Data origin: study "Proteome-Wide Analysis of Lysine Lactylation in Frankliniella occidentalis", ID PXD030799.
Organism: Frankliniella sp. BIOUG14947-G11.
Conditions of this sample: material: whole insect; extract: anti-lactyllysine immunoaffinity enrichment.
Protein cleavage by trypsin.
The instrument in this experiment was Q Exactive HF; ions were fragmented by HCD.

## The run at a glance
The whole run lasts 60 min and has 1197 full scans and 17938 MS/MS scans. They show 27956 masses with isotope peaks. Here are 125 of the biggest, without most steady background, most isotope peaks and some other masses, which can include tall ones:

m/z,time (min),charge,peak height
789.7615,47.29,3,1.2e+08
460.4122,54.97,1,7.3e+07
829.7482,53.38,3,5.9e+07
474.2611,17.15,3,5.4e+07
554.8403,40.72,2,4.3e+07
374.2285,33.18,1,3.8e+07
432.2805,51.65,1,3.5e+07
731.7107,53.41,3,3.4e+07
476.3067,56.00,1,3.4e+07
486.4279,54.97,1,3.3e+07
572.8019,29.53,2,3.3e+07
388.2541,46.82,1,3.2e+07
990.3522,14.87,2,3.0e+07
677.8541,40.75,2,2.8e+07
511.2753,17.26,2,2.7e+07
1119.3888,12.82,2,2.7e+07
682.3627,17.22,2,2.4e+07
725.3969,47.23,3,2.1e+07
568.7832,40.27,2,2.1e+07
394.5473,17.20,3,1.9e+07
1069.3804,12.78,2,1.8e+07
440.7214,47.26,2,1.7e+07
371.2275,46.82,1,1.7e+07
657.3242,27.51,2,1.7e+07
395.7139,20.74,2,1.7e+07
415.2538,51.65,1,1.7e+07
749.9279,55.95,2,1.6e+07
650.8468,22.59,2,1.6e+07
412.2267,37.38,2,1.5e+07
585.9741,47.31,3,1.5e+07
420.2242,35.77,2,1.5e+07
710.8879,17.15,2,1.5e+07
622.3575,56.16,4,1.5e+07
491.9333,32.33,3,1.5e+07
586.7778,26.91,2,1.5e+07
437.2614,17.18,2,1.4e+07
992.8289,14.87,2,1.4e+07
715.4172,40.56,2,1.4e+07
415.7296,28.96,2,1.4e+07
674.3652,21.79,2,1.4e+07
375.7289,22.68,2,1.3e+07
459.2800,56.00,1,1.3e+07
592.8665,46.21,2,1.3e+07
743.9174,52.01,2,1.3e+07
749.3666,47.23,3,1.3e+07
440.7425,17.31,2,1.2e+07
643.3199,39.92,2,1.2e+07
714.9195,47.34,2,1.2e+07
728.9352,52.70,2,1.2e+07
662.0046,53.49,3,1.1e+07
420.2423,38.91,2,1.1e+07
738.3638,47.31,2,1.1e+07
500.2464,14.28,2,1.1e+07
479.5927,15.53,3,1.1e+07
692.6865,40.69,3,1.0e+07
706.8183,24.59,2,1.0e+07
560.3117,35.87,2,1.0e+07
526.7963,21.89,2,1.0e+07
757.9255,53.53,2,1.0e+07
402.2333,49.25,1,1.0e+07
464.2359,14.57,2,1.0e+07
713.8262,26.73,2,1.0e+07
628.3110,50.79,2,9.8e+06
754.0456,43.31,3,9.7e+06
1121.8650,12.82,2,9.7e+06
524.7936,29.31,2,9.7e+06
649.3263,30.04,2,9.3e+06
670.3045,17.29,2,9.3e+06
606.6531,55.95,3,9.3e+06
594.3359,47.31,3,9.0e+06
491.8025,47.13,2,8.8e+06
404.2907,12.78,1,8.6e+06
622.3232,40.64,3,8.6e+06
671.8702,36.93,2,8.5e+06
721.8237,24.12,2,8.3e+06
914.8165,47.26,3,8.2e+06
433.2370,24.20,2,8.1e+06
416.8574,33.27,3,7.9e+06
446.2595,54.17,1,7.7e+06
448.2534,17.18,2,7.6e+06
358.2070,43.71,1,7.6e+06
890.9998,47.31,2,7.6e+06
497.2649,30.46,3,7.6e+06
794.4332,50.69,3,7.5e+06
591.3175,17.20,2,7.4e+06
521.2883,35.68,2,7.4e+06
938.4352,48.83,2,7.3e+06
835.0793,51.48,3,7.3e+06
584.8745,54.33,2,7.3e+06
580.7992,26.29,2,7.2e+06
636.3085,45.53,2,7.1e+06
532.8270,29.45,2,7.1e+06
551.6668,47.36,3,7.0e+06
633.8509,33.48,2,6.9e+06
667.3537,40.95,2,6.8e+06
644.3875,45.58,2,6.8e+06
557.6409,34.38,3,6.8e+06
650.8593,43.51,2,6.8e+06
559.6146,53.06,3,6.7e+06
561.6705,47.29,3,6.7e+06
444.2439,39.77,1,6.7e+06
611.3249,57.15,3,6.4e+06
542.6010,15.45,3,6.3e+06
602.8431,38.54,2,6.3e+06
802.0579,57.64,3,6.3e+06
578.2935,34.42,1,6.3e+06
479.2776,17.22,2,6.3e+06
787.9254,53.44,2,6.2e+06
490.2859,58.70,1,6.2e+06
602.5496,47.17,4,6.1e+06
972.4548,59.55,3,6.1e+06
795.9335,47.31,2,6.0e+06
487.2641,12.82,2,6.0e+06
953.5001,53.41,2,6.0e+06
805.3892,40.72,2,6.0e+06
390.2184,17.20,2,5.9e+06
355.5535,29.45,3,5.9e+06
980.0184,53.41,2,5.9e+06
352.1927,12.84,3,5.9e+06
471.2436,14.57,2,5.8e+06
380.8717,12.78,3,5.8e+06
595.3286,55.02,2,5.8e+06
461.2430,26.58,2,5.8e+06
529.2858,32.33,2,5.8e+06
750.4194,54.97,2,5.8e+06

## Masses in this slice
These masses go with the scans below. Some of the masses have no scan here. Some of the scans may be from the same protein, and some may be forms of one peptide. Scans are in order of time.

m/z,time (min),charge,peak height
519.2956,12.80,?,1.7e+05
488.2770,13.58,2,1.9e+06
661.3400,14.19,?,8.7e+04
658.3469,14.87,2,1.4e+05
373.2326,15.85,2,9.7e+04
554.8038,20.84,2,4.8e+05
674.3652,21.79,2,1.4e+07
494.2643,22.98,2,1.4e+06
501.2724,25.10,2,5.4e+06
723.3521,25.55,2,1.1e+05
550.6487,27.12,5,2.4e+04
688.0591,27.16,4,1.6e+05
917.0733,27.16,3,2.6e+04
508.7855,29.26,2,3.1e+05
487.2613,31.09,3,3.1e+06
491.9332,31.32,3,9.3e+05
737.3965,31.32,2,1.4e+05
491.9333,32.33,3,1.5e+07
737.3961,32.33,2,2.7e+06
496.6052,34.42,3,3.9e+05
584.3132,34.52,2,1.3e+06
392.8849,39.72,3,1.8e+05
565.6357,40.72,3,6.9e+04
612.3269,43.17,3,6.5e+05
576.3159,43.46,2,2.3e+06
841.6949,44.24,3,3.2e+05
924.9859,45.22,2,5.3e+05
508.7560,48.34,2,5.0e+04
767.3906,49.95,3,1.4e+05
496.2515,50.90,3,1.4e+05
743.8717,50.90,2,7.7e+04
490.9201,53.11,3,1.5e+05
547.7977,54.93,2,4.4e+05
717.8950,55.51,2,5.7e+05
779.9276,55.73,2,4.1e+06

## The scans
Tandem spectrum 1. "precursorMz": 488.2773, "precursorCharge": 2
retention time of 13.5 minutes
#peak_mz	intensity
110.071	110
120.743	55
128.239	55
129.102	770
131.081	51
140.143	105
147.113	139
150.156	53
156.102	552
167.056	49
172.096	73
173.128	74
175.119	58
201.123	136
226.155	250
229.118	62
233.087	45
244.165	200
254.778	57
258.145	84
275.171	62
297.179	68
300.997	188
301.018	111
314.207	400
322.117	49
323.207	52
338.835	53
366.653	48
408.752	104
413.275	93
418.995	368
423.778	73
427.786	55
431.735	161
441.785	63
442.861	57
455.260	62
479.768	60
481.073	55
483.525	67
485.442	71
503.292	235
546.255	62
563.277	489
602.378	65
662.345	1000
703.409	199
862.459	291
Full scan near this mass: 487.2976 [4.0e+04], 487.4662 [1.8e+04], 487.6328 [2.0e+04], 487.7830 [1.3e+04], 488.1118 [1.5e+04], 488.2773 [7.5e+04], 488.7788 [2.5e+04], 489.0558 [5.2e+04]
Candidate: IK[+72.0211]VSSNQK - moderate, 75%
Source protein: Allergen Cr-PI-like (LOC113204018, A0A6J1S6G5, Frankliniella occidentalis), if the peptide is right
Ions assigned: 662.345: y(6) | 129.102: y(1)-H2O | 563.277: y(5) | 314.207: b(2) | 862.459: y(7) | 431.735: y(7) 2+ | 147.113: y(1) | 413.275: b(3) | 258.145: y(2)-NH3 | 297.179: b(2)-NH3 | 546.255: y(5)-NH3 | 275.171: y(2) | 479.768: precursor-NH3 2+

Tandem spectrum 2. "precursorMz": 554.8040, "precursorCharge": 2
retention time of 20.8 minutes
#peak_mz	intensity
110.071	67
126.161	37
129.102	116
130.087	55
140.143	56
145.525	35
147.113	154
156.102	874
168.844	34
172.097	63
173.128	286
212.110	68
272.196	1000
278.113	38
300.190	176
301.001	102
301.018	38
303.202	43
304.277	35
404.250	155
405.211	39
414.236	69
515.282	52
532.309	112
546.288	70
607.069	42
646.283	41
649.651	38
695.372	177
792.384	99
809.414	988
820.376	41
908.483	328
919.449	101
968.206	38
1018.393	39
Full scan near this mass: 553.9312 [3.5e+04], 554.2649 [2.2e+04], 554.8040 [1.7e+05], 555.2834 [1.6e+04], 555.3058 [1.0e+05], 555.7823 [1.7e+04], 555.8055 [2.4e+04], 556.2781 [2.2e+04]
Candidate: K[+72.0211]VNYQTGVK - strong, 90%
Source protein: Allergen Cr-PI-like (LOC113204018, A0A6J1S6G5, Frankliniella occidentalis)
Ions assigned: 272.196: a(2) | 809.414: y(7) | 908.483: y(8) | 173.128: a(1) | 695.372: y(6) | 300.190: b(2) | 404.250: y(4) | 147.113: y(1) | 129.102: y(1)-H2O | 532.309: y(5) | 792.384: y(7)-NH3 | 546.288: precursor-NH3 2+ | 414.236: b(3) | 130.087: y(1)-NH3 | 515.282: y(5)-NH3 | 303.202: y(3) | 405.211: y(7) 2+ | 278.113: int. NY

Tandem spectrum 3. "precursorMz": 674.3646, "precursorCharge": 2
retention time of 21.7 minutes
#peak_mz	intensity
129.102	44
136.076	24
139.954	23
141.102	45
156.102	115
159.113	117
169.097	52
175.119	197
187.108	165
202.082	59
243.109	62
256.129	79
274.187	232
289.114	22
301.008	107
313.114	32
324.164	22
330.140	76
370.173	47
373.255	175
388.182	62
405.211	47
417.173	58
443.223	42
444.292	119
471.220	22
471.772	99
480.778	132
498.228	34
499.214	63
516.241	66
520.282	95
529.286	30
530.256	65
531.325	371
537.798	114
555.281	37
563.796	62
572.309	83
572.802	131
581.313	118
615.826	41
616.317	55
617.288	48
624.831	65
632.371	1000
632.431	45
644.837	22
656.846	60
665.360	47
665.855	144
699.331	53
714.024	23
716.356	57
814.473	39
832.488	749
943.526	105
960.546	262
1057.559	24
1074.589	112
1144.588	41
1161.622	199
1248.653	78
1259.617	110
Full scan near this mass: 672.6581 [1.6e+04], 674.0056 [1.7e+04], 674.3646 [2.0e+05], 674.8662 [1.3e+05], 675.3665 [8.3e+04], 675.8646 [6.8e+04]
Candidate: VSSNQK[+72.0211]TSAVVR - strong, 90%
Source protein: Allergen Cr-PI-like (LOC113204018, A0A6J1S6G5, Frankliniella occidentalis)
Ions assigned: 632.371: y(6) | 832.488: y(7) | 531.325: y(5) | 960.546: y(8) | 274.187: y(2) | 1161.622: y(10) | 175.119: y(1) | 373.255: y(3) | 187.108: b(2) | 665.855: precursor-NH3 2+ | 480.778: y(8) 2+ | 572.802: y(10)-NH3 2+ | 444.292: y(4) | 581.313: y(10) 2+ | 159.113: a(2) | 537.798: y(9) 2+ | 1074.589: y(9) | 943.526: y(8)-NH3 | 471.772: y(8)-H2O 2+ | 572.309: y(10)-H2O 2+ | 256.129: b(3)-H2O | 1248.653: y(11) | 330.140: int. SNQ | 516.241: b(5) | 530.256: int. SNQK[+72.0211] | 624.831: y(11) 2+ | 499.214: b(5)-NH3 | 243.109: int. NQ | 388.182: b(4) | 202.082: int. SN | 417.173: int. SSNQ | 716.356: b(6) | 616.317: y(11)-NH3 2+ | 699.331: b(6)-NH3 | 169.097: b(2)-H2O | 370.173: b(4)-H2O | 665.360: precursor-H2O 2+ | 443.223: int. NQK[+72.0211] | 1144.588: y(10)-NH3 | 615.826: y(11)-H2O 2+ | 814.473: y(7)-H2O | 498.228: b(5)-H2O | 529.286: y(9)-NH3 2+ | 1057.559: y(9)-NH3 | 289.114: int. SSN

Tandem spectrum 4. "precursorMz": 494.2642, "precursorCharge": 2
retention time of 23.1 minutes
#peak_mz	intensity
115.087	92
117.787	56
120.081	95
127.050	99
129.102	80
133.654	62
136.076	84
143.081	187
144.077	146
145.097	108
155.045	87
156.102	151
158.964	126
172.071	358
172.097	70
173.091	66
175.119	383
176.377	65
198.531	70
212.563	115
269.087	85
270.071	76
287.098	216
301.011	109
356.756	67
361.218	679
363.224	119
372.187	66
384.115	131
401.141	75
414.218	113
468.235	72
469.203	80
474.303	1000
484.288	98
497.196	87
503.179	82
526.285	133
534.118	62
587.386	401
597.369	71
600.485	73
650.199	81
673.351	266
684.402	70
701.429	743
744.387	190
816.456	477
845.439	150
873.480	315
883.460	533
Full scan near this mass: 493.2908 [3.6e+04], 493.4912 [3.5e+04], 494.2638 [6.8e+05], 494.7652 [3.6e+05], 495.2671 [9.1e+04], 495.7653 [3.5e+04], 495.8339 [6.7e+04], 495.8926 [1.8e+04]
Candidate: NGDNLIK[+58.0055]R - moderate, 75%
Source protein: Allergen Cr-PI-like (LOC113204018, A0A6J1S6G5, Frankliniella occidentalis), if the peptide is right
Ions assigned: 474.303: y(3) | 701.429: y(5) | 361.218: y(2) | 816.456: y(6) | 587.386: y(4) | 175.119: y(1) | 172.071: b(2) | 873.480: y(7) | 287.098: b(3) | 144.077: a(2) | 384.115: b(4)-NH3 | 497.196: b(5)-NH3 | 155.045: b(2)-NH3 | 269.087: b(3)-H2O | 270.071: b(3)-NH3 | 401.141: b(4) | 684.402: y(5)-NH3

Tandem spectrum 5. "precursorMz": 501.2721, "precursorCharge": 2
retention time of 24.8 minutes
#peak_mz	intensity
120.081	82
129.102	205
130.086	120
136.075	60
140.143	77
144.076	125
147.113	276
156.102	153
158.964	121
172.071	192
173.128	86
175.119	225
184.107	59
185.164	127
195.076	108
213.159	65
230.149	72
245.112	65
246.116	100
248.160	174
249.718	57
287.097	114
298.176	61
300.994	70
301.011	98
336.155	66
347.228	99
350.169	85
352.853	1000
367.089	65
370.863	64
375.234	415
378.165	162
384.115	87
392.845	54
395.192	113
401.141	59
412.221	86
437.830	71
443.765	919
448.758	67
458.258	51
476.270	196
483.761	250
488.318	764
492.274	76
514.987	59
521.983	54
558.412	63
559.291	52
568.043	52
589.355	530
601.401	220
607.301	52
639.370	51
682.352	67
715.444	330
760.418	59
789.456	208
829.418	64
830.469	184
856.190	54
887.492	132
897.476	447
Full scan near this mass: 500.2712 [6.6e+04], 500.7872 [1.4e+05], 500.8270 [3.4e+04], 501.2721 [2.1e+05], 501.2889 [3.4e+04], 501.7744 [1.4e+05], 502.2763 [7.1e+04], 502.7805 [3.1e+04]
Candidate: NGDNLIK[+72.0211]R - strong, 90%
Source protein: Allergen Cr-PI-like (LOC113204018, A0A6J1S6G5, Frankliniella occidentalis)
Ions assigned: 488.318: y(3) | 375.234: y(2) | 715.444: y(5) | 175.119: y(1) | 601.401: y(4) | 172.071: b(2) | 830.469: y(6) | 887.492: y(7) | 144.076: a(2) | 287.097: b(3) | 384.115: b(4)-NH3 | 401.141: b(4)

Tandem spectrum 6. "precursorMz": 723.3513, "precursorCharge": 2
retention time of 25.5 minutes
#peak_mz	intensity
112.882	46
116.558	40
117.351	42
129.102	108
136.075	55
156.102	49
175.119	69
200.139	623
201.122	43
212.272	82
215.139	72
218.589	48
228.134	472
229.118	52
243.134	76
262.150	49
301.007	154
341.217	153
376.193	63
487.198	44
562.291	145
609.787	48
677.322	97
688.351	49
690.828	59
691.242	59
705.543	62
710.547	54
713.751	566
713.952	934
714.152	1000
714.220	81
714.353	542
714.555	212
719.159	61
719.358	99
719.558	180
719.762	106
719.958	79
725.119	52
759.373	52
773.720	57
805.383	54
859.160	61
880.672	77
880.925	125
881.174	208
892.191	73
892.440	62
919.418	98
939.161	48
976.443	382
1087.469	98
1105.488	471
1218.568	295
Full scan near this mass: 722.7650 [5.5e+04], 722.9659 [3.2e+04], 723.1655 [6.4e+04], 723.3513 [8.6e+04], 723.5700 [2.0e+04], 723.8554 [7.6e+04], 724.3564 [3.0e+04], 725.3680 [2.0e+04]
Candidate: NIIEGNQDSVNSR - very strong, 99%
Source protein: Allergen Cr-PI-like (LOC113204018, A0A6J1S6G5, Frankliniella occidentalis)
Ions assigned: 200.139: a(2) | 714.353: precursor-H2O 2+ | 228.134: b(2) | 1105.488: y(10) | 976.443: y(9) | 1218.568: y(11) | 341.217: b(3) | 562.291: y(5) | 1087.469: y(10)-H2O | 919.418: y(8) | 677.322: y(6) | 243.134: int. IE | 215.139: int. IE-CO | 175.119: y(1) | 376.193: y(3) | 805.383: y(7) | 262.150: y(2) | 609.787: y(11) 2+

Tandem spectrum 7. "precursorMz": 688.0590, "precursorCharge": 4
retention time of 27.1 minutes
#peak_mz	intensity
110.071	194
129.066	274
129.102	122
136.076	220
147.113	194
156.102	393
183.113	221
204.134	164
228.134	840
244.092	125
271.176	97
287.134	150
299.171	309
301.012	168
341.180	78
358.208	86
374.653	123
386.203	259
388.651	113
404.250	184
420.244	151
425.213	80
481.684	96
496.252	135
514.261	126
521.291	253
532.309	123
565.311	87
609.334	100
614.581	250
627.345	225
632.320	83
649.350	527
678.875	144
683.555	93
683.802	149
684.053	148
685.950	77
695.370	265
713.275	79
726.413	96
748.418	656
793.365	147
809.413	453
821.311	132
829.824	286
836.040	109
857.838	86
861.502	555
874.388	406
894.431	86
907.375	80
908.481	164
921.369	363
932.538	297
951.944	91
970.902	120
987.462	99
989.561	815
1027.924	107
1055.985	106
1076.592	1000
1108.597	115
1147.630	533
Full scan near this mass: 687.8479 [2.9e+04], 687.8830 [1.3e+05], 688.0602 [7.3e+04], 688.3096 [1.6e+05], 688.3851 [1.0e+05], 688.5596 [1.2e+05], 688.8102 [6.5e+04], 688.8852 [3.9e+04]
Compared with scan 2, this peptide measures about 1640.61 Da heavier. Recurring here: that scan's y(1), y(4), y(5), y(6), y(7) and y(8).
Candidate: GADEHEHADYYHSEK[+72.0211]VNYQTGVK - strong, 90%
Source protein: Allergen Cr-PI-like (LOC113204018, A0A6J1S6G5, Frankliniella occidentalis)
Ions assigned: 809.413: y(7) | 874.388: y(21) 3+ | 921.369: b(15) 2+ | 129.066: b(2) | 695.370: y(6) | 386.203: int. QTGV | 614.581: b(15) 3+ | 136.076: Imm-Y | 110.071: Imm-H | 147.113: y(1) | 404.250: y(4) | 908.481: y(8) | 287.134: int. QTG | 683.802: precursor-NH3 4+ | 684.053: precursor-NH3 4+ 13C | 821.311: b(14) 2+ | 244.092: b(3) | 532.309: y(5) | 129.102: y(1)-H2O | 970.902: b(16) 2+ | 1108.597: y(9) | 388.651: b(7) 2+ | 836.040: y(20) 3+ | 1027.924: b(17) 2+ | 1055.985: y(17) 2+ | 987.462: y(16) 2+ | 481.684: b(9) 2+ | 683.555: precursor-H2O 4+ | 951.944: y(15) 2+ | 894.431: y(14) 2+ | 713.275: b(12) 2+

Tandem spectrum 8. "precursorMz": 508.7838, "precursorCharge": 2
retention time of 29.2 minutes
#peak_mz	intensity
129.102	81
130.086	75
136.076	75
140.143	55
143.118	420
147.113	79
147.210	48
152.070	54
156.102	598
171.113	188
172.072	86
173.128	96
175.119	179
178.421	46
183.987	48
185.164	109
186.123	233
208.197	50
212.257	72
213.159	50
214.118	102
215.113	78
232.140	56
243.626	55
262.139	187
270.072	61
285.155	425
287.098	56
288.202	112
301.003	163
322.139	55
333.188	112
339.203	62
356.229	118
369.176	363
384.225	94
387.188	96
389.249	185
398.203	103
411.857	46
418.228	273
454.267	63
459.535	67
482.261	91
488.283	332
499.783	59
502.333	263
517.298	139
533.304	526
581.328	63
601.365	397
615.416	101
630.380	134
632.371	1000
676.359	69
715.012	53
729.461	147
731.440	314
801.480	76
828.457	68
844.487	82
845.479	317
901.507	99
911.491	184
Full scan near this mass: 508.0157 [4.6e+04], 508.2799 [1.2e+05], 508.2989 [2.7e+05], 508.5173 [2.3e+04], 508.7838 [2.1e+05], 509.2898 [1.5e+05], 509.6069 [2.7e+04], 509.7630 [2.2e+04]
Candidate: NGDNLIK[+86.0368]R picked at isotope +1 - weak, 40%
Source protein: Allergen Cr-PI-like (LOC113204018, A0A6J1S6G5, Frankliniella occidentalis), if the peptide is right
Ions assigned: 502.333: y(3) | 389.249: y(2) | 175.119: y(1) | 729.461: y(5) | 615.416: y(4) | 901.507: y(7) | 172.072: b(2) | 844.487: y(6) | 270.072: b(3)-NH3 | 287.098: b(3)

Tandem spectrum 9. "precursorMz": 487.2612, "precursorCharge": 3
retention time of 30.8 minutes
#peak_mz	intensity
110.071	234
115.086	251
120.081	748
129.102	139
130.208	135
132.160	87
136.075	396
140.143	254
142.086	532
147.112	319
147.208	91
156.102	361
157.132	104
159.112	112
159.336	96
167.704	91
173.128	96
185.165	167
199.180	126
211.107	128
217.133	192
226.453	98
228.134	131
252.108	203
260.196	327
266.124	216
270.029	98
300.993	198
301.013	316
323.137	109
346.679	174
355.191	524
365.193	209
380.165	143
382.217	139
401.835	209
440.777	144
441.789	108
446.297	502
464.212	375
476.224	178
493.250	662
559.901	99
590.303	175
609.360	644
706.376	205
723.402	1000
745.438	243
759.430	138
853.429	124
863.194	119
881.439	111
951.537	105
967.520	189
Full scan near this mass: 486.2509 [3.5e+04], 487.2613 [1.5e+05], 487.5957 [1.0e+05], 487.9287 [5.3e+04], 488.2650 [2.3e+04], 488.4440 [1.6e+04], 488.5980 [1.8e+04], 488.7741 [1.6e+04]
Candidate: LNHQPFNYK[+58.0055]IK - moderate, 75%
Source protein: Allergen Cr-PI-like (LOC113204018, A0A6J1S6G5, Frankliniella occidentalis), if the peptide is right
Ions assigned: 723.402: y(5) | 120.081: Imm-F | 493.250: b(4) | 609.360: y(4) | 446.297: y(3) | 136.075: Imm-Y | 464.212: int. NYK[+58.0055] | 260.196: y(2) | 147.112: y(1) | 110.071: Imm-H | 266.124: int. HQ | 365.193: b(3) | 706.376: y(5)-NH3 | 252.108: int. NH | 967.520: y(7) | 476.224: b(4)-NH3 | 590.303: b(5) | 380.165: int. NHQ | 129.102: y(1)-H2O | 228.134: b(2) | 211.107: b(2)-NH3

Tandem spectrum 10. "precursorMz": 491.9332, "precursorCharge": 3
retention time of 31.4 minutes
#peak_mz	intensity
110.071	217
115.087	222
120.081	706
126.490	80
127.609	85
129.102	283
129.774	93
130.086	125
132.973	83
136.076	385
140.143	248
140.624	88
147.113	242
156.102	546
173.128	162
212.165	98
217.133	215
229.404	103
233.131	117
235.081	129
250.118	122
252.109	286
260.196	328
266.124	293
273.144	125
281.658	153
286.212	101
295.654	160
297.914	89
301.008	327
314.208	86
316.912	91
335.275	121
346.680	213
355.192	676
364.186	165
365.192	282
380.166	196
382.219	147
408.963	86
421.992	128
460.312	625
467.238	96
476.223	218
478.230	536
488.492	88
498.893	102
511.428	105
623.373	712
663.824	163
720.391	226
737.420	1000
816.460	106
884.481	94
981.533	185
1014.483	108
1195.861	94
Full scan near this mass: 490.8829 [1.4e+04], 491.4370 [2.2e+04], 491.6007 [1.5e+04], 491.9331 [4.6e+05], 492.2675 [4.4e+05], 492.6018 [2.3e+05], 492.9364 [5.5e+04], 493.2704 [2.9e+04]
Candidate: LNHQPFNYK[+72.0211]IK - strong, 90%
Source protein: Allergen Cr-PI-like (LOC113204018, A0A6J1S6G5, Frankliniella occidentalis)
Ions assigned: 737.420: y(5) | 623.373: y(4) | 120.081: Imm-F | 460.312: y(3) | 478.230: int. NYK[+72.0211] | 136.076: Imm-Y | 260.196: y(2) | 266.124: int. HQ | 252.109: int. NH | 129.102: y(1)-H2O | 365.192: b(3) | 147.113: y(1) | 720.391: y(5)-NH3 | 476.223: b(4)-NH3 | 110.071: Imm-H | 380.166: int. NHQ | 981.533: y(7) | 364.186: int. YK[+72.0211] | 295.654: b(5) 2+ | 130.086: y(1)-NH3 | 1014.483: b(8) | 286.212: int. K[+72.0211]I-CO | 884.481: y(6) | 314.208: int. K[+72.0211]I

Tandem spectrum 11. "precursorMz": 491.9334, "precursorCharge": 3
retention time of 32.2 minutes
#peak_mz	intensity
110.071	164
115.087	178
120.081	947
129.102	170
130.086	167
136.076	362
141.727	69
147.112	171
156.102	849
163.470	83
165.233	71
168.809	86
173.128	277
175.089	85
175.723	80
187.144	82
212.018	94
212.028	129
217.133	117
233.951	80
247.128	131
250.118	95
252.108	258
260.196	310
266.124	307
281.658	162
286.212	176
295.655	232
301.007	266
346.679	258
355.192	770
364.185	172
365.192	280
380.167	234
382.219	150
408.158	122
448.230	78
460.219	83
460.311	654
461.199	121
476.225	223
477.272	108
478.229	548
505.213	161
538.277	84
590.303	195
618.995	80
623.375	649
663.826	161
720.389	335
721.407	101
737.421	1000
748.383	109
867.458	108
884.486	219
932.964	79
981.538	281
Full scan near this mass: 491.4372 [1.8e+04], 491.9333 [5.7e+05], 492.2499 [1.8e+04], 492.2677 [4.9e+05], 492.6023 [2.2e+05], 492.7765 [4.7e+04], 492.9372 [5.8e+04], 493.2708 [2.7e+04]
Same precursor as scan 10. Shared peaks include that scan's b(5) 2+, y(1), y(2), y(3), y(4), y(5), y(6) and y(7).
Candidate: LNHQPFNYK[+72.0211]IK - strong, 90%
Source protein: Allergen Cr-PI-like (LOC113204018, A0A6J1S6G5, Frankliniella occidentalis)
Ions assigned: 737.421: y(5) | 120.081: Imm-F | 460.311: y(3) | 623.375: y(4) | 478.229: int. NYK[+72.0211] | 136.076: Imm-Y | 720.389: y(5)-NH3 | 260.196: y(2) | 266.124: int. HQ | 981.538: y(7) | 365.192: b(3) | 252.108: int. NH | 380.167: int. NHQ | 295.655: b(5) 2+ | 476.225: b(4)-NH3 | 884.486: y(6) | 590.303: b(5) | 364.185: int. YK[+72.0211] | 147.112: y(1) | 129.102: y(1)-H2O | 130.086: y(1)-NH3 | 110.071: Imm-H | 247.128: b(4) 2+ | 477.272: int. YK[+72.0211]I | 867.458: y(6)-NH3

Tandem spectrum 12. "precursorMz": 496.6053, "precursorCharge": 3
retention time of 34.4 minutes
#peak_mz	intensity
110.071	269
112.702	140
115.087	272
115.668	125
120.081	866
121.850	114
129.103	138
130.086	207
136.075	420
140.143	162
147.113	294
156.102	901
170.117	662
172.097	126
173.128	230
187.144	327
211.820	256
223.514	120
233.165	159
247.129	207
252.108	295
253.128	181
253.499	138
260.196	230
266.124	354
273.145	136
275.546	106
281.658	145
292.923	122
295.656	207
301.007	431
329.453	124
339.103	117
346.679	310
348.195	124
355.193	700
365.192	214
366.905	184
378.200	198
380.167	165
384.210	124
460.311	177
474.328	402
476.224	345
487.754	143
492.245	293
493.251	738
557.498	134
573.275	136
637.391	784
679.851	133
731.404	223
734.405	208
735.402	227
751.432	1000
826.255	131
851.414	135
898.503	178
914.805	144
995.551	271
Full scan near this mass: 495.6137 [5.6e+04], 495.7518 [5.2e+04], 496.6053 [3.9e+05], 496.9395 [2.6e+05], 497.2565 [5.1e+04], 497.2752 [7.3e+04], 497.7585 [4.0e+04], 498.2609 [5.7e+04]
Relative to scan 11, this peptide measures about 14.02 Da heavier. The peaks in common include that scan's b(3), b(4) 2+, b(5) 2+, y(1) and y(2). Moved by the same mass: scan 11's y(3) to 474.328, y(4) to 637.391, y(5) to 751.432, y(6) to 898.503, y(7) to 995.551.
Candidate: LNHQPFNYK[+86.0368]IK - strong, 90%
Source protein: Allergen Cr-PI-like (LOC113204018, A0A6J1S6G5, Frankliniella occidentalis)
Ions assigned: 751.432: y(5) | 120.081: Imm-F | 637.391: y(4) | 493.251: b(4) | 136.075: Imm-Y | 474.328: y(3) | 266.124: int. HQ | 476.224: b(4)-NH3 | 252.108: int. NH | 147.113: y(1) | 492.245: int. NYK[+86.0368] | 995.551: y(7) | 110.071: Imm-H | 260.196: y(2) | 365.192: b(3) | 734.405: y(5)-NH3 | 130.086: y(1)-NH3 | 295.656: b(5) 2+ | 247.129: b(4) 2+ | 378.200: int. YK[+86.0368] | 898.503: y(6) | 380.167: int. NHQ | 129.103: y(1)-H2O | 573.275: b(5)-NH3 | 851.414: b(7)

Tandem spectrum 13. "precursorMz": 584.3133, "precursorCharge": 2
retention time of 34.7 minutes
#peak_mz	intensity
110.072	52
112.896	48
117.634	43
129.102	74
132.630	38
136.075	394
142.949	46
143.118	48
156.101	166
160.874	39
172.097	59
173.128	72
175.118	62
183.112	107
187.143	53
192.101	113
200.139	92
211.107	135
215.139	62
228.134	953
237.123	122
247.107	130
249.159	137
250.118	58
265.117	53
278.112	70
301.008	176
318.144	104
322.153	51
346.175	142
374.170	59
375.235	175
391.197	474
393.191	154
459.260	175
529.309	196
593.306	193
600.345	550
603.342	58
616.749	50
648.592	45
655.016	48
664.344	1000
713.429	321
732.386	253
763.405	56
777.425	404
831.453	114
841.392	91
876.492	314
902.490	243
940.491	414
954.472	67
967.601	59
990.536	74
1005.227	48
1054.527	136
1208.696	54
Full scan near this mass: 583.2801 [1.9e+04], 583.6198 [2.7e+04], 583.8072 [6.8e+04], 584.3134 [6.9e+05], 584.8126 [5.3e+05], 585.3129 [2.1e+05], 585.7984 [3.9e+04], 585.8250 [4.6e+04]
Candidate: LNYIAK[+72.0211]AM[+15.9949]R - strong, 90%
Source protein: Allergen Cr-PI-like (LOC113204018, A0A6J1S6G5, Frankliniella occidentalis)
Ions assigned: 664.344: y(5) | 228.134: b(2) | 600.345: y(5)-CH4SO | 391.197: b(3) | 940.491: y(7) | 777.425: y(6) | 136.075: Imm-Y | 713.429: y(6)-CH4SO | 876.492: y(7)-CH4SO | 529.309: y(4)-CH4SO | 593.306: y(4) | 393.191: y(3) | 1054.527: y(8) | 211.107: b(2)-NH3 | 200.139: a(2) | 990.536: y(8)-CH4SO | 278.112: int. NY | 175.118: y(1) | 374.170: b(3)-NH3 | 250.118: int. NY-CO | 322.153: y(2)

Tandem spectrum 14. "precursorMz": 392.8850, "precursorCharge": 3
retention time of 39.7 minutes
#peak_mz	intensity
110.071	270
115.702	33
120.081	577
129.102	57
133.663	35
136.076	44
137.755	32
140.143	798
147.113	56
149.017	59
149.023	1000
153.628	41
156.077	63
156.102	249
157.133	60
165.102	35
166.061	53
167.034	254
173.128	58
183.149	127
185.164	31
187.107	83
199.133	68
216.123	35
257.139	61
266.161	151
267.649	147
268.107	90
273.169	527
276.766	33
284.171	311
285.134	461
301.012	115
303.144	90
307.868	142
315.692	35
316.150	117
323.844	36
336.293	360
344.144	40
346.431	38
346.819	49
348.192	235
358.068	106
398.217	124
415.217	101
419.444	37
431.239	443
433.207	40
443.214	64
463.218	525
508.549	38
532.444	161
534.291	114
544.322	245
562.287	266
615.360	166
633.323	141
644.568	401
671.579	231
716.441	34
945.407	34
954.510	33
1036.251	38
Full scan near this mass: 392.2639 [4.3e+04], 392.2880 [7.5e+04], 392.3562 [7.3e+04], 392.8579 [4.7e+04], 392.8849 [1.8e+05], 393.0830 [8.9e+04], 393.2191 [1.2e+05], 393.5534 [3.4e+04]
Candidate: FK[+72.0211]DVAIFHK - strong, 90%
Source protein: Allergen Cr-PI-like (LOC113204018, A0A6J1S6G5, Frankliniella occidentalis)
Ions assigned: 120.081: Imm-F | 463.218: b(3) | 431.239: y(3) | 284.171: y(2) | 110.071: Imm-H | 562.287: b(4) | 544.322: y(4) | 348.192: b(2) | 615.360: y(5) | 266.161: y(2)-H2O | 633.323: b(5) | 398.217: int. IFH | 534.291: a(4) | 415.217: int. K[+72.0211]DV | 129.102: y(1)-H2O | 147.113: y(1) | 216.123: y(3) 2+

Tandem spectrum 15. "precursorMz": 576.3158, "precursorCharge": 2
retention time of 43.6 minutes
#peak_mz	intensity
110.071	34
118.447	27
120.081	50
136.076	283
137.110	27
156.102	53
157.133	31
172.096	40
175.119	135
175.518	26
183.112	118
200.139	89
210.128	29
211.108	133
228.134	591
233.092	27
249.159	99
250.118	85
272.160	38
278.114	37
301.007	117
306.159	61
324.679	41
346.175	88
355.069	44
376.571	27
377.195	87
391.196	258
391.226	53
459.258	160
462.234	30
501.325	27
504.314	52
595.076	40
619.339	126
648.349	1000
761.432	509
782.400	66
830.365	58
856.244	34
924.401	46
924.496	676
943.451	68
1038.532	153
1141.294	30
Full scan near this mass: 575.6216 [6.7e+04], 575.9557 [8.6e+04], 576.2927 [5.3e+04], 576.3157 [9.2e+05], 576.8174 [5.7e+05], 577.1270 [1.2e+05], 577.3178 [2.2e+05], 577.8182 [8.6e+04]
Against scan 13, this peptide measures about 16.00 Da lighter. Recurring here: that scan's b(2), b(3) and y(1). Shifted by that mass: scan 13's y(2) to 306.159, y(3) to 377.195, y(5) to 648.349, y(6) to 761.432, y(7) to 924.496.
Candidate: LNYIAK[+72.0211]AMR - strong, 90%
Source protein: Allergen Cr-PI-like (LOC113204018, A0A6J1S6G5, Frankliniella occidentalis)
Ions assigned: 648.349: y(5) | 924.496: y(7) | 228.134: b(2) | 761.432: y(6) | 136.076: Imm-Y | 391.196: b(3) | 1038.532: y(8) | 175.119: y(1) | 211.108: b(2)-NH3 | 200.139: a(2) | 377.195: y(3) | 250.118: int. NY-CO | 306.159: y(2) | 324.679: y(5) 2+ | 272.160: int. AK[+72.0211] | 278.114: int. NY | 462.234: int. NYIA

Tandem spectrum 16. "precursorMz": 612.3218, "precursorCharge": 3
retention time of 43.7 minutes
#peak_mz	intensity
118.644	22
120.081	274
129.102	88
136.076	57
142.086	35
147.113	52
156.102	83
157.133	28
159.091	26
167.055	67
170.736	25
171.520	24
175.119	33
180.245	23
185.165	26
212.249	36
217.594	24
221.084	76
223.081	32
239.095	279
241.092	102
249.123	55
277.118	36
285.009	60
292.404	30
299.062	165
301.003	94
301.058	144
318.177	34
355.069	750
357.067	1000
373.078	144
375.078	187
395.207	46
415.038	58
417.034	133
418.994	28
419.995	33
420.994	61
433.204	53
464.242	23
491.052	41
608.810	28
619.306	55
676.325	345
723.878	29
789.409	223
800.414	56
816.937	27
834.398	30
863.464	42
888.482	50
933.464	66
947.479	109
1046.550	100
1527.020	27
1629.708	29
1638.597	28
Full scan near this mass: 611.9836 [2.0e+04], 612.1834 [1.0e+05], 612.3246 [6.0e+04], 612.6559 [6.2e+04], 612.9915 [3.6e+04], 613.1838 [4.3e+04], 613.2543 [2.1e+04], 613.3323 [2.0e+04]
Candidate: IKDAIDSGFVLGK[+58.0055]DGNK - moderate, 75%
Source protein: Allergen Cr-PI-like (LOC113204018, A0A6J1S6G5, Frankliniella occidentalis), if the peptide is right
Ions assigned: 676.325: y(6) | 120.081: Imm-F | 789.409: y(7) | 947.479: b(9) | 1046.550: b(10) | 129.102: y(1)-H2O | 800.414: b(8) | 619.306: y(5) | 433.204: y(4) | 147.113: y(1) | 888.482: y(8) | 395.207: y(7) 2+ | 318.177: y(3)

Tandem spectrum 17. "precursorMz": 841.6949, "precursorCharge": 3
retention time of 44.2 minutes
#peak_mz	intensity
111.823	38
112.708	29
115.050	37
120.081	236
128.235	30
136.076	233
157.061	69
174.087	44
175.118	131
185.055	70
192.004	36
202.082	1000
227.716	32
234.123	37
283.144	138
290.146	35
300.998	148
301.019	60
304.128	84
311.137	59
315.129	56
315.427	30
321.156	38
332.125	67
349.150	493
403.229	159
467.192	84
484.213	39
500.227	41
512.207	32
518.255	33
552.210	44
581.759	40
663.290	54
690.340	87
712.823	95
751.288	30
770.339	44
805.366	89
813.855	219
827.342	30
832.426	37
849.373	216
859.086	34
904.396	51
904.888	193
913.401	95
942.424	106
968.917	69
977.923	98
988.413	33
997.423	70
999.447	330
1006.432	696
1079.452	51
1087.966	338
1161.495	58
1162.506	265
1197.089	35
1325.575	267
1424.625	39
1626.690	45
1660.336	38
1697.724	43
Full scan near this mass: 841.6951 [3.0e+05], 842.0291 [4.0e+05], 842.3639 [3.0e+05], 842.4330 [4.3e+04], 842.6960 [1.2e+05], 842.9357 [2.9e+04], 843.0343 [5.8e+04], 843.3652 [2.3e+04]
Candidate: SNFYGEQASDVYYGHDTADLDR - very strong, 99%
Source protein: Allergen Cr-PI-like (LOC113204018, A0A6J1S6G5, Frankliniella occidentalis)
Ions assigned: 202.082: b(2) | 1006.432: y(18) 2+ | 349.150: b(3) | 1087.966: y(19) 2+ | 999.447: y(9) | 1325.575: y(11) | 1162.506: y(10) | 120.081: Imm-F | 136.076: Imm-Y | 813.855: y(14) 2+ | 849.373: y(15) 2+ | 904.888: y(16)-NH3 2+ | 403.229: y(3) | 283.144: int. FY-CO | 175.118: y(1) | 942.424: y(8) | 977.923: y(17) 2+ | 712.823: y(12) 2+ | 913.401: y(16) 2+ | 805.366: y(7) | 690.340: y(6) | 185.055: b(2)-NH3 | 997.423: y(18)-H2O 2+ | 968.917: y(17)-H2O 2+ | 332.125: b(3)-NH3 | 311.137: int. FY | 1161.495: y(20) 2+ | 315.129: int. GEQ | 663.290: y(11) 2+ | 904.396: y(16)-H2O 2+ | 1079.452: y(19)-NH3 2+ | 1626.690: y(14) | 174.087: a(2) | 770.339: y(13) 2+ | 552.210: b(5)-NH3 | 1697.724: y(15) | 500.227: y(9) 2+ | 581.759: y(10) 2+ | 321.156: a(3) | 290.146: y(2) | 518.255: y(4) | 512.207: b(4)

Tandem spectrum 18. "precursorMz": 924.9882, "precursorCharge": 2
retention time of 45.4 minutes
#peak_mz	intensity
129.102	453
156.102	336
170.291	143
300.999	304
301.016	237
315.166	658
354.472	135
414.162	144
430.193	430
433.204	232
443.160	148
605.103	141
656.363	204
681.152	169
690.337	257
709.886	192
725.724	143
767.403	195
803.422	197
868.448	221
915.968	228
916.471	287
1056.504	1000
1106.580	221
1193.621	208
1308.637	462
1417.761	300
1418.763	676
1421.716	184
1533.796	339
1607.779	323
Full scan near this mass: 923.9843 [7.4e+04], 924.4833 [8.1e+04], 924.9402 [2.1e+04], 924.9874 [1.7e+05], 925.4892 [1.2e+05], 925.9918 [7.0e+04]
Candidate: IKDAIDSGFVLGK[+72.0211]DGNK - moderate, 70%
Source protein: Allergen Cr-PI-like (LOC113204018, A0A6J1S6G5, Frankliniella occidentalis), if the peptide is right
Ions assigned: 315.166: int. KDA | 1308.637: y(12) | 129.102: y(1)-H2O | 430.193: int. GK[+72.0211]DG | 1607.779: y(15) | 916.471: precursor-NH3 2+ | 690.337: y(6) | 433.204: y(4) | 915.968: precursor-H2O 2+ | 1106.580: y(10) | 868.448: y(16) 2+ | 1193.621: y(11) | 656.363: b(6) | 803.422: y(7) | 1421.716: y(13)

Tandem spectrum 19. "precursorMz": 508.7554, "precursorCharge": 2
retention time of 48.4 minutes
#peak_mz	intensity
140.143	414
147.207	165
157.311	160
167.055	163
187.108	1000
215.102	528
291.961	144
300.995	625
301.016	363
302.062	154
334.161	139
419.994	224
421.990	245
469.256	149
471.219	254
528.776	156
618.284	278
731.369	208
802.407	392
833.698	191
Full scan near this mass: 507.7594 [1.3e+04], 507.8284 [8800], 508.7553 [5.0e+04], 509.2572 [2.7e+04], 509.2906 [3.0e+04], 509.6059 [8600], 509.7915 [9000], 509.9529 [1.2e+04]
Candidate: DVAIFHK[+72.0211]D - strong, 90%
Source protein: Allergen Cr-PI-like (LOC113204018, A0A6J1S6G5, Frankliniella occidentalis)
Ions assigned: 187.108: a(2) | 215.102: b(2) | 802.407: y(6) | 618.284: y(4) | 471.219: y(3) | 731.369: y(5) | 469.256: int. AIFH | 334.161: y(2)

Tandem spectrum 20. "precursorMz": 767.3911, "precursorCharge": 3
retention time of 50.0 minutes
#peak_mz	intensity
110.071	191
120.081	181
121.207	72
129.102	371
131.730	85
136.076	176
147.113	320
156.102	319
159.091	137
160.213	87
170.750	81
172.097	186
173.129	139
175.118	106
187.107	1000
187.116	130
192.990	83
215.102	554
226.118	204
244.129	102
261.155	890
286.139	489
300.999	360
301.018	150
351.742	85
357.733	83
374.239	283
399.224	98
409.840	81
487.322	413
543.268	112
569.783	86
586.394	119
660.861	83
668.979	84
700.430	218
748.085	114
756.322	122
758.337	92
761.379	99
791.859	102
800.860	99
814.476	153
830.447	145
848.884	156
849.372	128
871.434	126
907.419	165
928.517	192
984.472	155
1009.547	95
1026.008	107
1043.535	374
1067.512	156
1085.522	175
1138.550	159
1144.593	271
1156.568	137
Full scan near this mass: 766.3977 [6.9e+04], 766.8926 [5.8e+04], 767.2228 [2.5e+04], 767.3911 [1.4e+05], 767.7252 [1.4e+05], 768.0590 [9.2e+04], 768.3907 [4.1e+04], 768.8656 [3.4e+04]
Candidate: DVAIFHK[+58.0055]DTATDNNNVLINK - moderate, 70%
Source protein: Allergen Cr-PI-like (LOC113204018, A0A6J1S6G5, Frankliniella occidentalis), if the peptide is right
Ions assigned: 187.107: a(2) | 261.155: y(2) | 215.102: b(2) | 286.139: b(3) | 487.322: y(4) | 1043.535: y(9) | 129.102: y(1)-H2O | 147.113: y(1) | 374.239: y(3) | 1144.593: y(10) | 700.430: y(6) | 928.517: y(8) | 110.071: Imm-H | 120.081: Imm-F | 1085.522: b(9) | 907.419: b(16) 2+ | 1138.550: b(10)-H2O | 1067.512: b(9)-H2O | 848.884: b(15)-H2O 2+ | 984.472: b(8) | 814.476: y(7) | 1156.568: b(10) | 849.372: b(15)-NH3 2+ | 586.394: y(5) | 543.268: b(9) 2+ | 791.859: b(14)-H2O 2+ | 244.129: y(2)-NH3 | 761.379: precursor-H2O 3+ | 800.860: b(14) 2+ | 399.224: b(4) | 569.783: b(10)-H2O 2+

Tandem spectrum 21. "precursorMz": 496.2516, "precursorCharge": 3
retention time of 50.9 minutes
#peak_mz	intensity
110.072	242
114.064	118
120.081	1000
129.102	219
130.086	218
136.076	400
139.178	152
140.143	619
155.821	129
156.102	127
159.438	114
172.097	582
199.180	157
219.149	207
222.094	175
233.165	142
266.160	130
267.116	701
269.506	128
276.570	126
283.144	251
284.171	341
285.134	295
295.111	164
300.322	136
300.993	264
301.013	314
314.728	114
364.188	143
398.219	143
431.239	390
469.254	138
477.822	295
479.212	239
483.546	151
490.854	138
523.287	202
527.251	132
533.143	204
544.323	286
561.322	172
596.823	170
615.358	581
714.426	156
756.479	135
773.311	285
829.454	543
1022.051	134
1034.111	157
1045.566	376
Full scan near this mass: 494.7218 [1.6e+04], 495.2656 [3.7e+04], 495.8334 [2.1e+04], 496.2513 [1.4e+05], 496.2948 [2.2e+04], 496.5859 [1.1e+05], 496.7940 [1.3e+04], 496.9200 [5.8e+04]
Compared with scan 14, the neutral mass is about 310.10 Da heavier. Recurring here: scan 14's y(2), y(3), y(4) and y(5). Shifted by that mass: scan 14's b(3) to 773.311 (b(5) here).
Candidate: M[+15.9949]YFK[+72.0211]DVAIFHK - strong, 85%
Source protein: Allergen Cr-PI-like (LOC113204018, A0A6J1S6G5, Frankliniella occidentalis)
Ions assigned: 120.081: Imm-F | 615.358: y(5) | 829.454: y(7) | 136.076: Imm-Y | 431.239: y(3) | 284.171: y(2) | 544.323: y(4) | 773.311: b(5) | 110.072: Imm-H | 129.102: y(1)-H2O | 130.086: y(1)-NH3 | 714.426: y(6) | 398.219: int. IFH | 469.254: int. AIFH | 266.160: y(2)-H2O

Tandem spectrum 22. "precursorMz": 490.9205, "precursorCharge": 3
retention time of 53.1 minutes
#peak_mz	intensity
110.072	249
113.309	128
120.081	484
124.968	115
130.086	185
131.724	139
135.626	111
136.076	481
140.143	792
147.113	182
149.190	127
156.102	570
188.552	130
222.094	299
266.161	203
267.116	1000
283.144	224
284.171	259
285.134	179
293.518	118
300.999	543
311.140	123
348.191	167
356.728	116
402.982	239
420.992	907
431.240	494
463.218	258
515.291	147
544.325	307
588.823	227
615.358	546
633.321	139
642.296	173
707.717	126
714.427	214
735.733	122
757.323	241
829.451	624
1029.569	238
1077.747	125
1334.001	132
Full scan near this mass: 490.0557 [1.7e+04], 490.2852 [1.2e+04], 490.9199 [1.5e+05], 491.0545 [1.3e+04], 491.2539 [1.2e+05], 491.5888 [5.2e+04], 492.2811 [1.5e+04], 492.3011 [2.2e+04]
Against scan 21, the neutral mass is about 15.99 Da lighter. The peaks in common include that scan's y(2), y(3), y(4), y(5), y(6) and y(7). Shifted by that mass: scan 21's b(5) to 757.323.
Candidate: MYFK[+72.0211]DVAIFHK - strong, 90%
Source protein: Allergen Cr-PI-like (LOC113204018, A0A6J1S6G5, Frankliniella occidentalis)
Ions assigned: 267.116: a(2) | 829.451: y(7) | 615.358: y(5) | 431.240: y(3) | 120.081: Imm-F | 136.076: Imm-Y | 544.325: y(4) | 284.171: y(2) | 463.218: int. FK[+72.0211]D | 110.072: Imm-H | 757.323: b(5) | 1029.569: y(8) | 588.823: y(9) 2+ | 283.144: int. YF-CO | 714.427: y(6) | 266.161: y(2)-H2O | 130.086: y(1)-NH3 | 147.113: y(1) | 285.134: int. FH | 642.296: b(4) | 348.191: int. FK[+72.0211] | 515.291: y(8) 2+ | 311.140: int. YF

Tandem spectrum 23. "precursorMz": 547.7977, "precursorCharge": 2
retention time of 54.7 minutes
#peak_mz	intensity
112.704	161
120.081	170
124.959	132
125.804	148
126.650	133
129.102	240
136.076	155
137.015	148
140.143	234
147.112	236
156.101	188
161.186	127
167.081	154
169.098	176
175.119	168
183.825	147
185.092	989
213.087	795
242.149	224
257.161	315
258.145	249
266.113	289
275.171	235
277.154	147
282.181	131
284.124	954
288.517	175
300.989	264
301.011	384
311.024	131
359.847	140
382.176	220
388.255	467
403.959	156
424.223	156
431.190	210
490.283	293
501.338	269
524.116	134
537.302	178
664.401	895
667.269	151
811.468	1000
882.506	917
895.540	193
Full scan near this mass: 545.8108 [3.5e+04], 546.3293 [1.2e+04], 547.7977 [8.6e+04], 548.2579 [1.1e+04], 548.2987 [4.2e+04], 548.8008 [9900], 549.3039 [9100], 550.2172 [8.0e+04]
Candidate: DPAFYILQK - very strong, 99%
Source protein: Allergen Cr-PI-like (LOC113204018, A0A6J1S6G5, Frankliniella occidentalis)
Ions assigned: 811.468: y(6) | 185.092: a(2) | 284.124: b(3) | 882.506: y(7) | 664.401: y(5) | 213.087: b(2) | 388.255: y(3) | 257.161: y(2)-H2O | 490.283: y(8) 2+ | 266.113: b(3)-H2O | 501.338: y(4) | 258.145: y(2)-NH3 | 129.102: y(1)-H2O | 147.112: y(1) | 275.171: y(2) | 242.149: int. LQ | 382.176: int. AFY | 431.190: b(4) | 537.302: int. FYIL | 169.098: int. PA | 120.081: Imm-F | 424.223: int. FYI | 136.076: Imm-Y | 277.154: int. YI

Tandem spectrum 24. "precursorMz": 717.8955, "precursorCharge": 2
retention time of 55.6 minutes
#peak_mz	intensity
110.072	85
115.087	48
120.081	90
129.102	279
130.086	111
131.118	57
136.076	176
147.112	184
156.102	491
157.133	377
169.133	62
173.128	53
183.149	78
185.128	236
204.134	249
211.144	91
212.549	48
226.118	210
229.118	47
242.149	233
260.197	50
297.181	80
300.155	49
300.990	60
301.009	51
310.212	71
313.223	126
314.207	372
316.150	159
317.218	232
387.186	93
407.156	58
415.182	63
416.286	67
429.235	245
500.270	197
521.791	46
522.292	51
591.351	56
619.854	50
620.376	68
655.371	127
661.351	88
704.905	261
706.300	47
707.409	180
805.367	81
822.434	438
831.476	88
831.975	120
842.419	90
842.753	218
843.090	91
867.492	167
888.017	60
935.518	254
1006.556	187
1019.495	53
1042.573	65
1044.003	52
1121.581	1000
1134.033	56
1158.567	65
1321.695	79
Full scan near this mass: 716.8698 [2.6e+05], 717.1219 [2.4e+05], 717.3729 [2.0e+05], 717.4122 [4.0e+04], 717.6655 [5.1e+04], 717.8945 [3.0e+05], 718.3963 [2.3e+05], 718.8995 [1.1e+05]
Candidate: IK[+72.0211]DAIDSGFVLGK - strong, 90%
Source protein: Allergen Cr-PI-like (LOC113204018, A0A6J1S6G5, Frankliniella occidentalis)
Ions assigned: 1121.581: y(11) | 822.434: y(8) | 157.133: int. AI-CO | 314.207: b(2) | 129.102: y(1)-H2O | 935.518: y(9) | 204.134: y(2) | 429.235: b(3) | 185.128: int. AI | 317.218: y(3) | 500.270: b(4) | 1006.556: y(10) | 147.112: y(1) | 707.409: y(7) | 316.150: int. K[+72.0211]D | 130.086: y(1)-NH3 | 387.186: int. K[+72.0211]DA | 120.081: Imm-F | 661.351: y(12) 2+ | 297.181: b(2)-NH3 | 1321.695: y(12) | 620.376: y(6) | 416.286: y(4) | 415.182: int. DAID | 407.156: int. DSGF | 1019.495: b(9) | 300.155: int. DAI | 229.118: int. ID

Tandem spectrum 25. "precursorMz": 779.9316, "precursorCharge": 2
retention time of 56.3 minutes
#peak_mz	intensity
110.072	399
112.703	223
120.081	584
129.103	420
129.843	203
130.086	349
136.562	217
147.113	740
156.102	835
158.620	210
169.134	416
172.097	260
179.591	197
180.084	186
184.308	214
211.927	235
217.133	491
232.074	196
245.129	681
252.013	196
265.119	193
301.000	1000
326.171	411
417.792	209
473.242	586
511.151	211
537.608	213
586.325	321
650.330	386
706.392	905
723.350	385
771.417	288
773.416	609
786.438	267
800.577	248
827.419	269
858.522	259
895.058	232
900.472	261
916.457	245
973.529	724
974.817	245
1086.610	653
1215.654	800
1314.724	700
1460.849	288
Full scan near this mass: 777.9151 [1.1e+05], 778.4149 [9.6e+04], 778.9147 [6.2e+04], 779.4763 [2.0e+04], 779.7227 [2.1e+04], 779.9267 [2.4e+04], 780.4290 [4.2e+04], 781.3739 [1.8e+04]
Candidate: FPVELK[+72.0211]NGDNLIK - moderate, 75%
Source protein: Allergen Cr-PI-like (LOC113204018, A0A6J1S6G5, Frankliniella occidentalis), if the peptide is right
Ions assigned: 706.392: y(12) 2+ | 1215.654: y(10) | 147.113: y(1) | 973.529: y(8) | 1314.724: y(11) | 245.129: b(2) | 1086.610: y(9) | 773.416: y(7) | 473.242: b(4) | 120.081: Imm-F | 217.133: a(2) | 129.103: y(1)-H2O | 326.171: int. PVE | 650.330: b(11) 2+ | 130.086: y(1)-NH3 | 586.325: b(5) | 771.417: precursor-NH3 2+ | 786.438: b(6) | 900.472: b(7)

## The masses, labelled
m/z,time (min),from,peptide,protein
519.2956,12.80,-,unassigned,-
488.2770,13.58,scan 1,IK[+72.0211]VSSNQK (uncertain),"Allergen Cr-PI-like (A0A6J1S6G5), if the peptide is right"
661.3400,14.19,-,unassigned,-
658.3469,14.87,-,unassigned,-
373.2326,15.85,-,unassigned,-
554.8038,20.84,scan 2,K[+72.0211]VNYQTGVK,Allergen Cr-PI-like (A0A6J1S6G5)
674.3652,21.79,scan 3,VSSNQK[+72.0211]TSAVVR,Allergen Cr-PI-like (A0A6J1S6G5)
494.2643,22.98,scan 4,NGDNLIK[+58.0055]R (uncertain),"Allergen Cr-PI-like (A0A6J1S6G5), if the peptide is right"
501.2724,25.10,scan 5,NGDNLIK[+72.0211]R,Allergen Cr-PI-like (A0A6J1S6G5)
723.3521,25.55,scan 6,NIIEGNQDSVNSR,Allergen Cr-PI-like (A0A6J1S6G5)
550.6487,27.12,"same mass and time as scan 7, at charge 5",GADEHEHADYYHSEK[+72.0211]VNYQTGVK,Allergen Cr-PI-like (A0A6J1S6G5)
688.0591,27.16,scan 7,GADEHEHADYYHSEK[+72.0211]VNYQTGVK,Allergen Cr-PI-like (A0A6J1S6G5)
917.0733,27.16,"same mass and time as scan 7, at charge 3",GADEHEHADYYHSEK[+72.0211]VNYQTGVK,Allergen Cr-PI-like (A0A6J1S6G5)
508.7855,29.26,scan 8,NGDNLIK[+86.0368]R picked at isotope +1 (only a guess),"Allergen Cr-PI-like (A0A6J1S6G5), if the peptide is right"
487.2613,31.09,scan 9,LNHQPFNYK[+58.0055]IK (uncertain),"Allergen Cr-PI-like (A0A6J1S6G5), if the peptide is right"
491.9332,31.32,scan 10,LNHQPFNYK[+72.0211]IK,Allergen Cr-PI-like (A0A6J1S6G5)
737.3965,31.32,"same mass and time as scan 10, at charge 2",LNHQPFNYK[+72.0211]IK,Allergen Cr-PI-like (A0A6J1S6G5)
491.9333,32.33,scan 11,LNHQPFNYK[+72.0211]IK,Allergen Cr-PI-like (A0A6J1S6G5)
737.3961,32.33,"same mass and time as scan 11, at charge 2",LNHQPFNYK[+72.0211]IK,Allergen Cr-PI-like (A0A6J1S6G5)
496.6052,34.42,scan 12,LNHQPFNYK[+86.0368]IK,Allergen Cr-PI-like (A0A6J1S6G5)
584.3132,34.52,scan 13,LNYIAK[+72.0211]AM[+15.9949]R,Allergen Cr-PI-like (A0A6J1S6G5)
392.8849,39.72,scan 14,FK[+72.0211]DVAIFHK,Allergen Cr-PI-like (A0A6J1S6G5)
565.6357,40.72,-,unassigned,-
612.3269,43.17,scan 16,IKDAIDSGFVLGK[+58.0055]DGNK (uncertain),"Allergen Cr-PI-like (A0A6J1S6G5), if the peptide is right"
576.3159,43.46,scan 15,LNYIAK[+72.0211]AMR,Allergen Cr-PI-like (A0A6J1S6G5)
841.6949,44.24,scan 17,SNFYGEQASDVYYGHDTADLDR,Allergen Cr-PI-like (A0A6J1S6G5)
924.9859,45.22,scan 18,IKDAIDSGFVLGK[+72.0211]DGNK (uncertain),"Allergen Cr-PI-like (A0A6J1S6G5), if the peptide is right"
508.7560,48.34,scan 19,DVAIFHK[+72.0211]D,Allergen Cr-PI-like (A0A6J1S6G5)
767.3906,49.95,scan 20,DVAIFHK[+58.0055]DTATDNNNVLINK (uncertain),"Allergen Cr-PI-like (A0A6J1S6G5), if the peptide is right"
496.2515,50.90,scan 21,M[+15.9949]YFK[+72.0211]DVAIFHK,Allergen Cr-PI-like (A0A6J1S6G5)
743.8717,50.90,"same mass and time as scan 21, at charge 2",M[+15.9949]YFK[+72.0211]DVAIFHK,Allergen Cr-PI-like (A0A6J1S6G5)
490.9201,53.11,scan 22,MYFK[+72.0211]DVAIFHK,Allergen Cr-PI-like (A0A6J1S6G5)
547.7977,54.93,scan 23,DPAFYILQK,Allergen Cr-PI-like (A0A6J1S6G5)
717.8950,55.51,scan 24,IK[+72.0211]DAIDSGFVLGK,Allergen Cr-PI-like (A0A6J1S6G5)
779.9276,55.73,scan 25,FPVELK[+72.0211]NGDNLIK (uncertain),"Allergen Cr-PI-like (A0A6J1S6G5), if the peptide is right"

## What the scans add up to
- Scans 2, 3, 5, 6, 7, 10, 11, 12, 13, 14, 15, 17, 19, 21, 22, 23 and 24: 13 peptides of Allergen Cr-PI-like (LOC113204018, A0A6J1S6G5, Frankliniella occidentalis). These scans cover residues 328-340, 359-371, 410-418, 480-511, 523-544, 561-568, 632-654 and 690-701 of its 752 residues. Scans 1, 4, 8, 9, 16, 18, 20 and 25 may belong here too.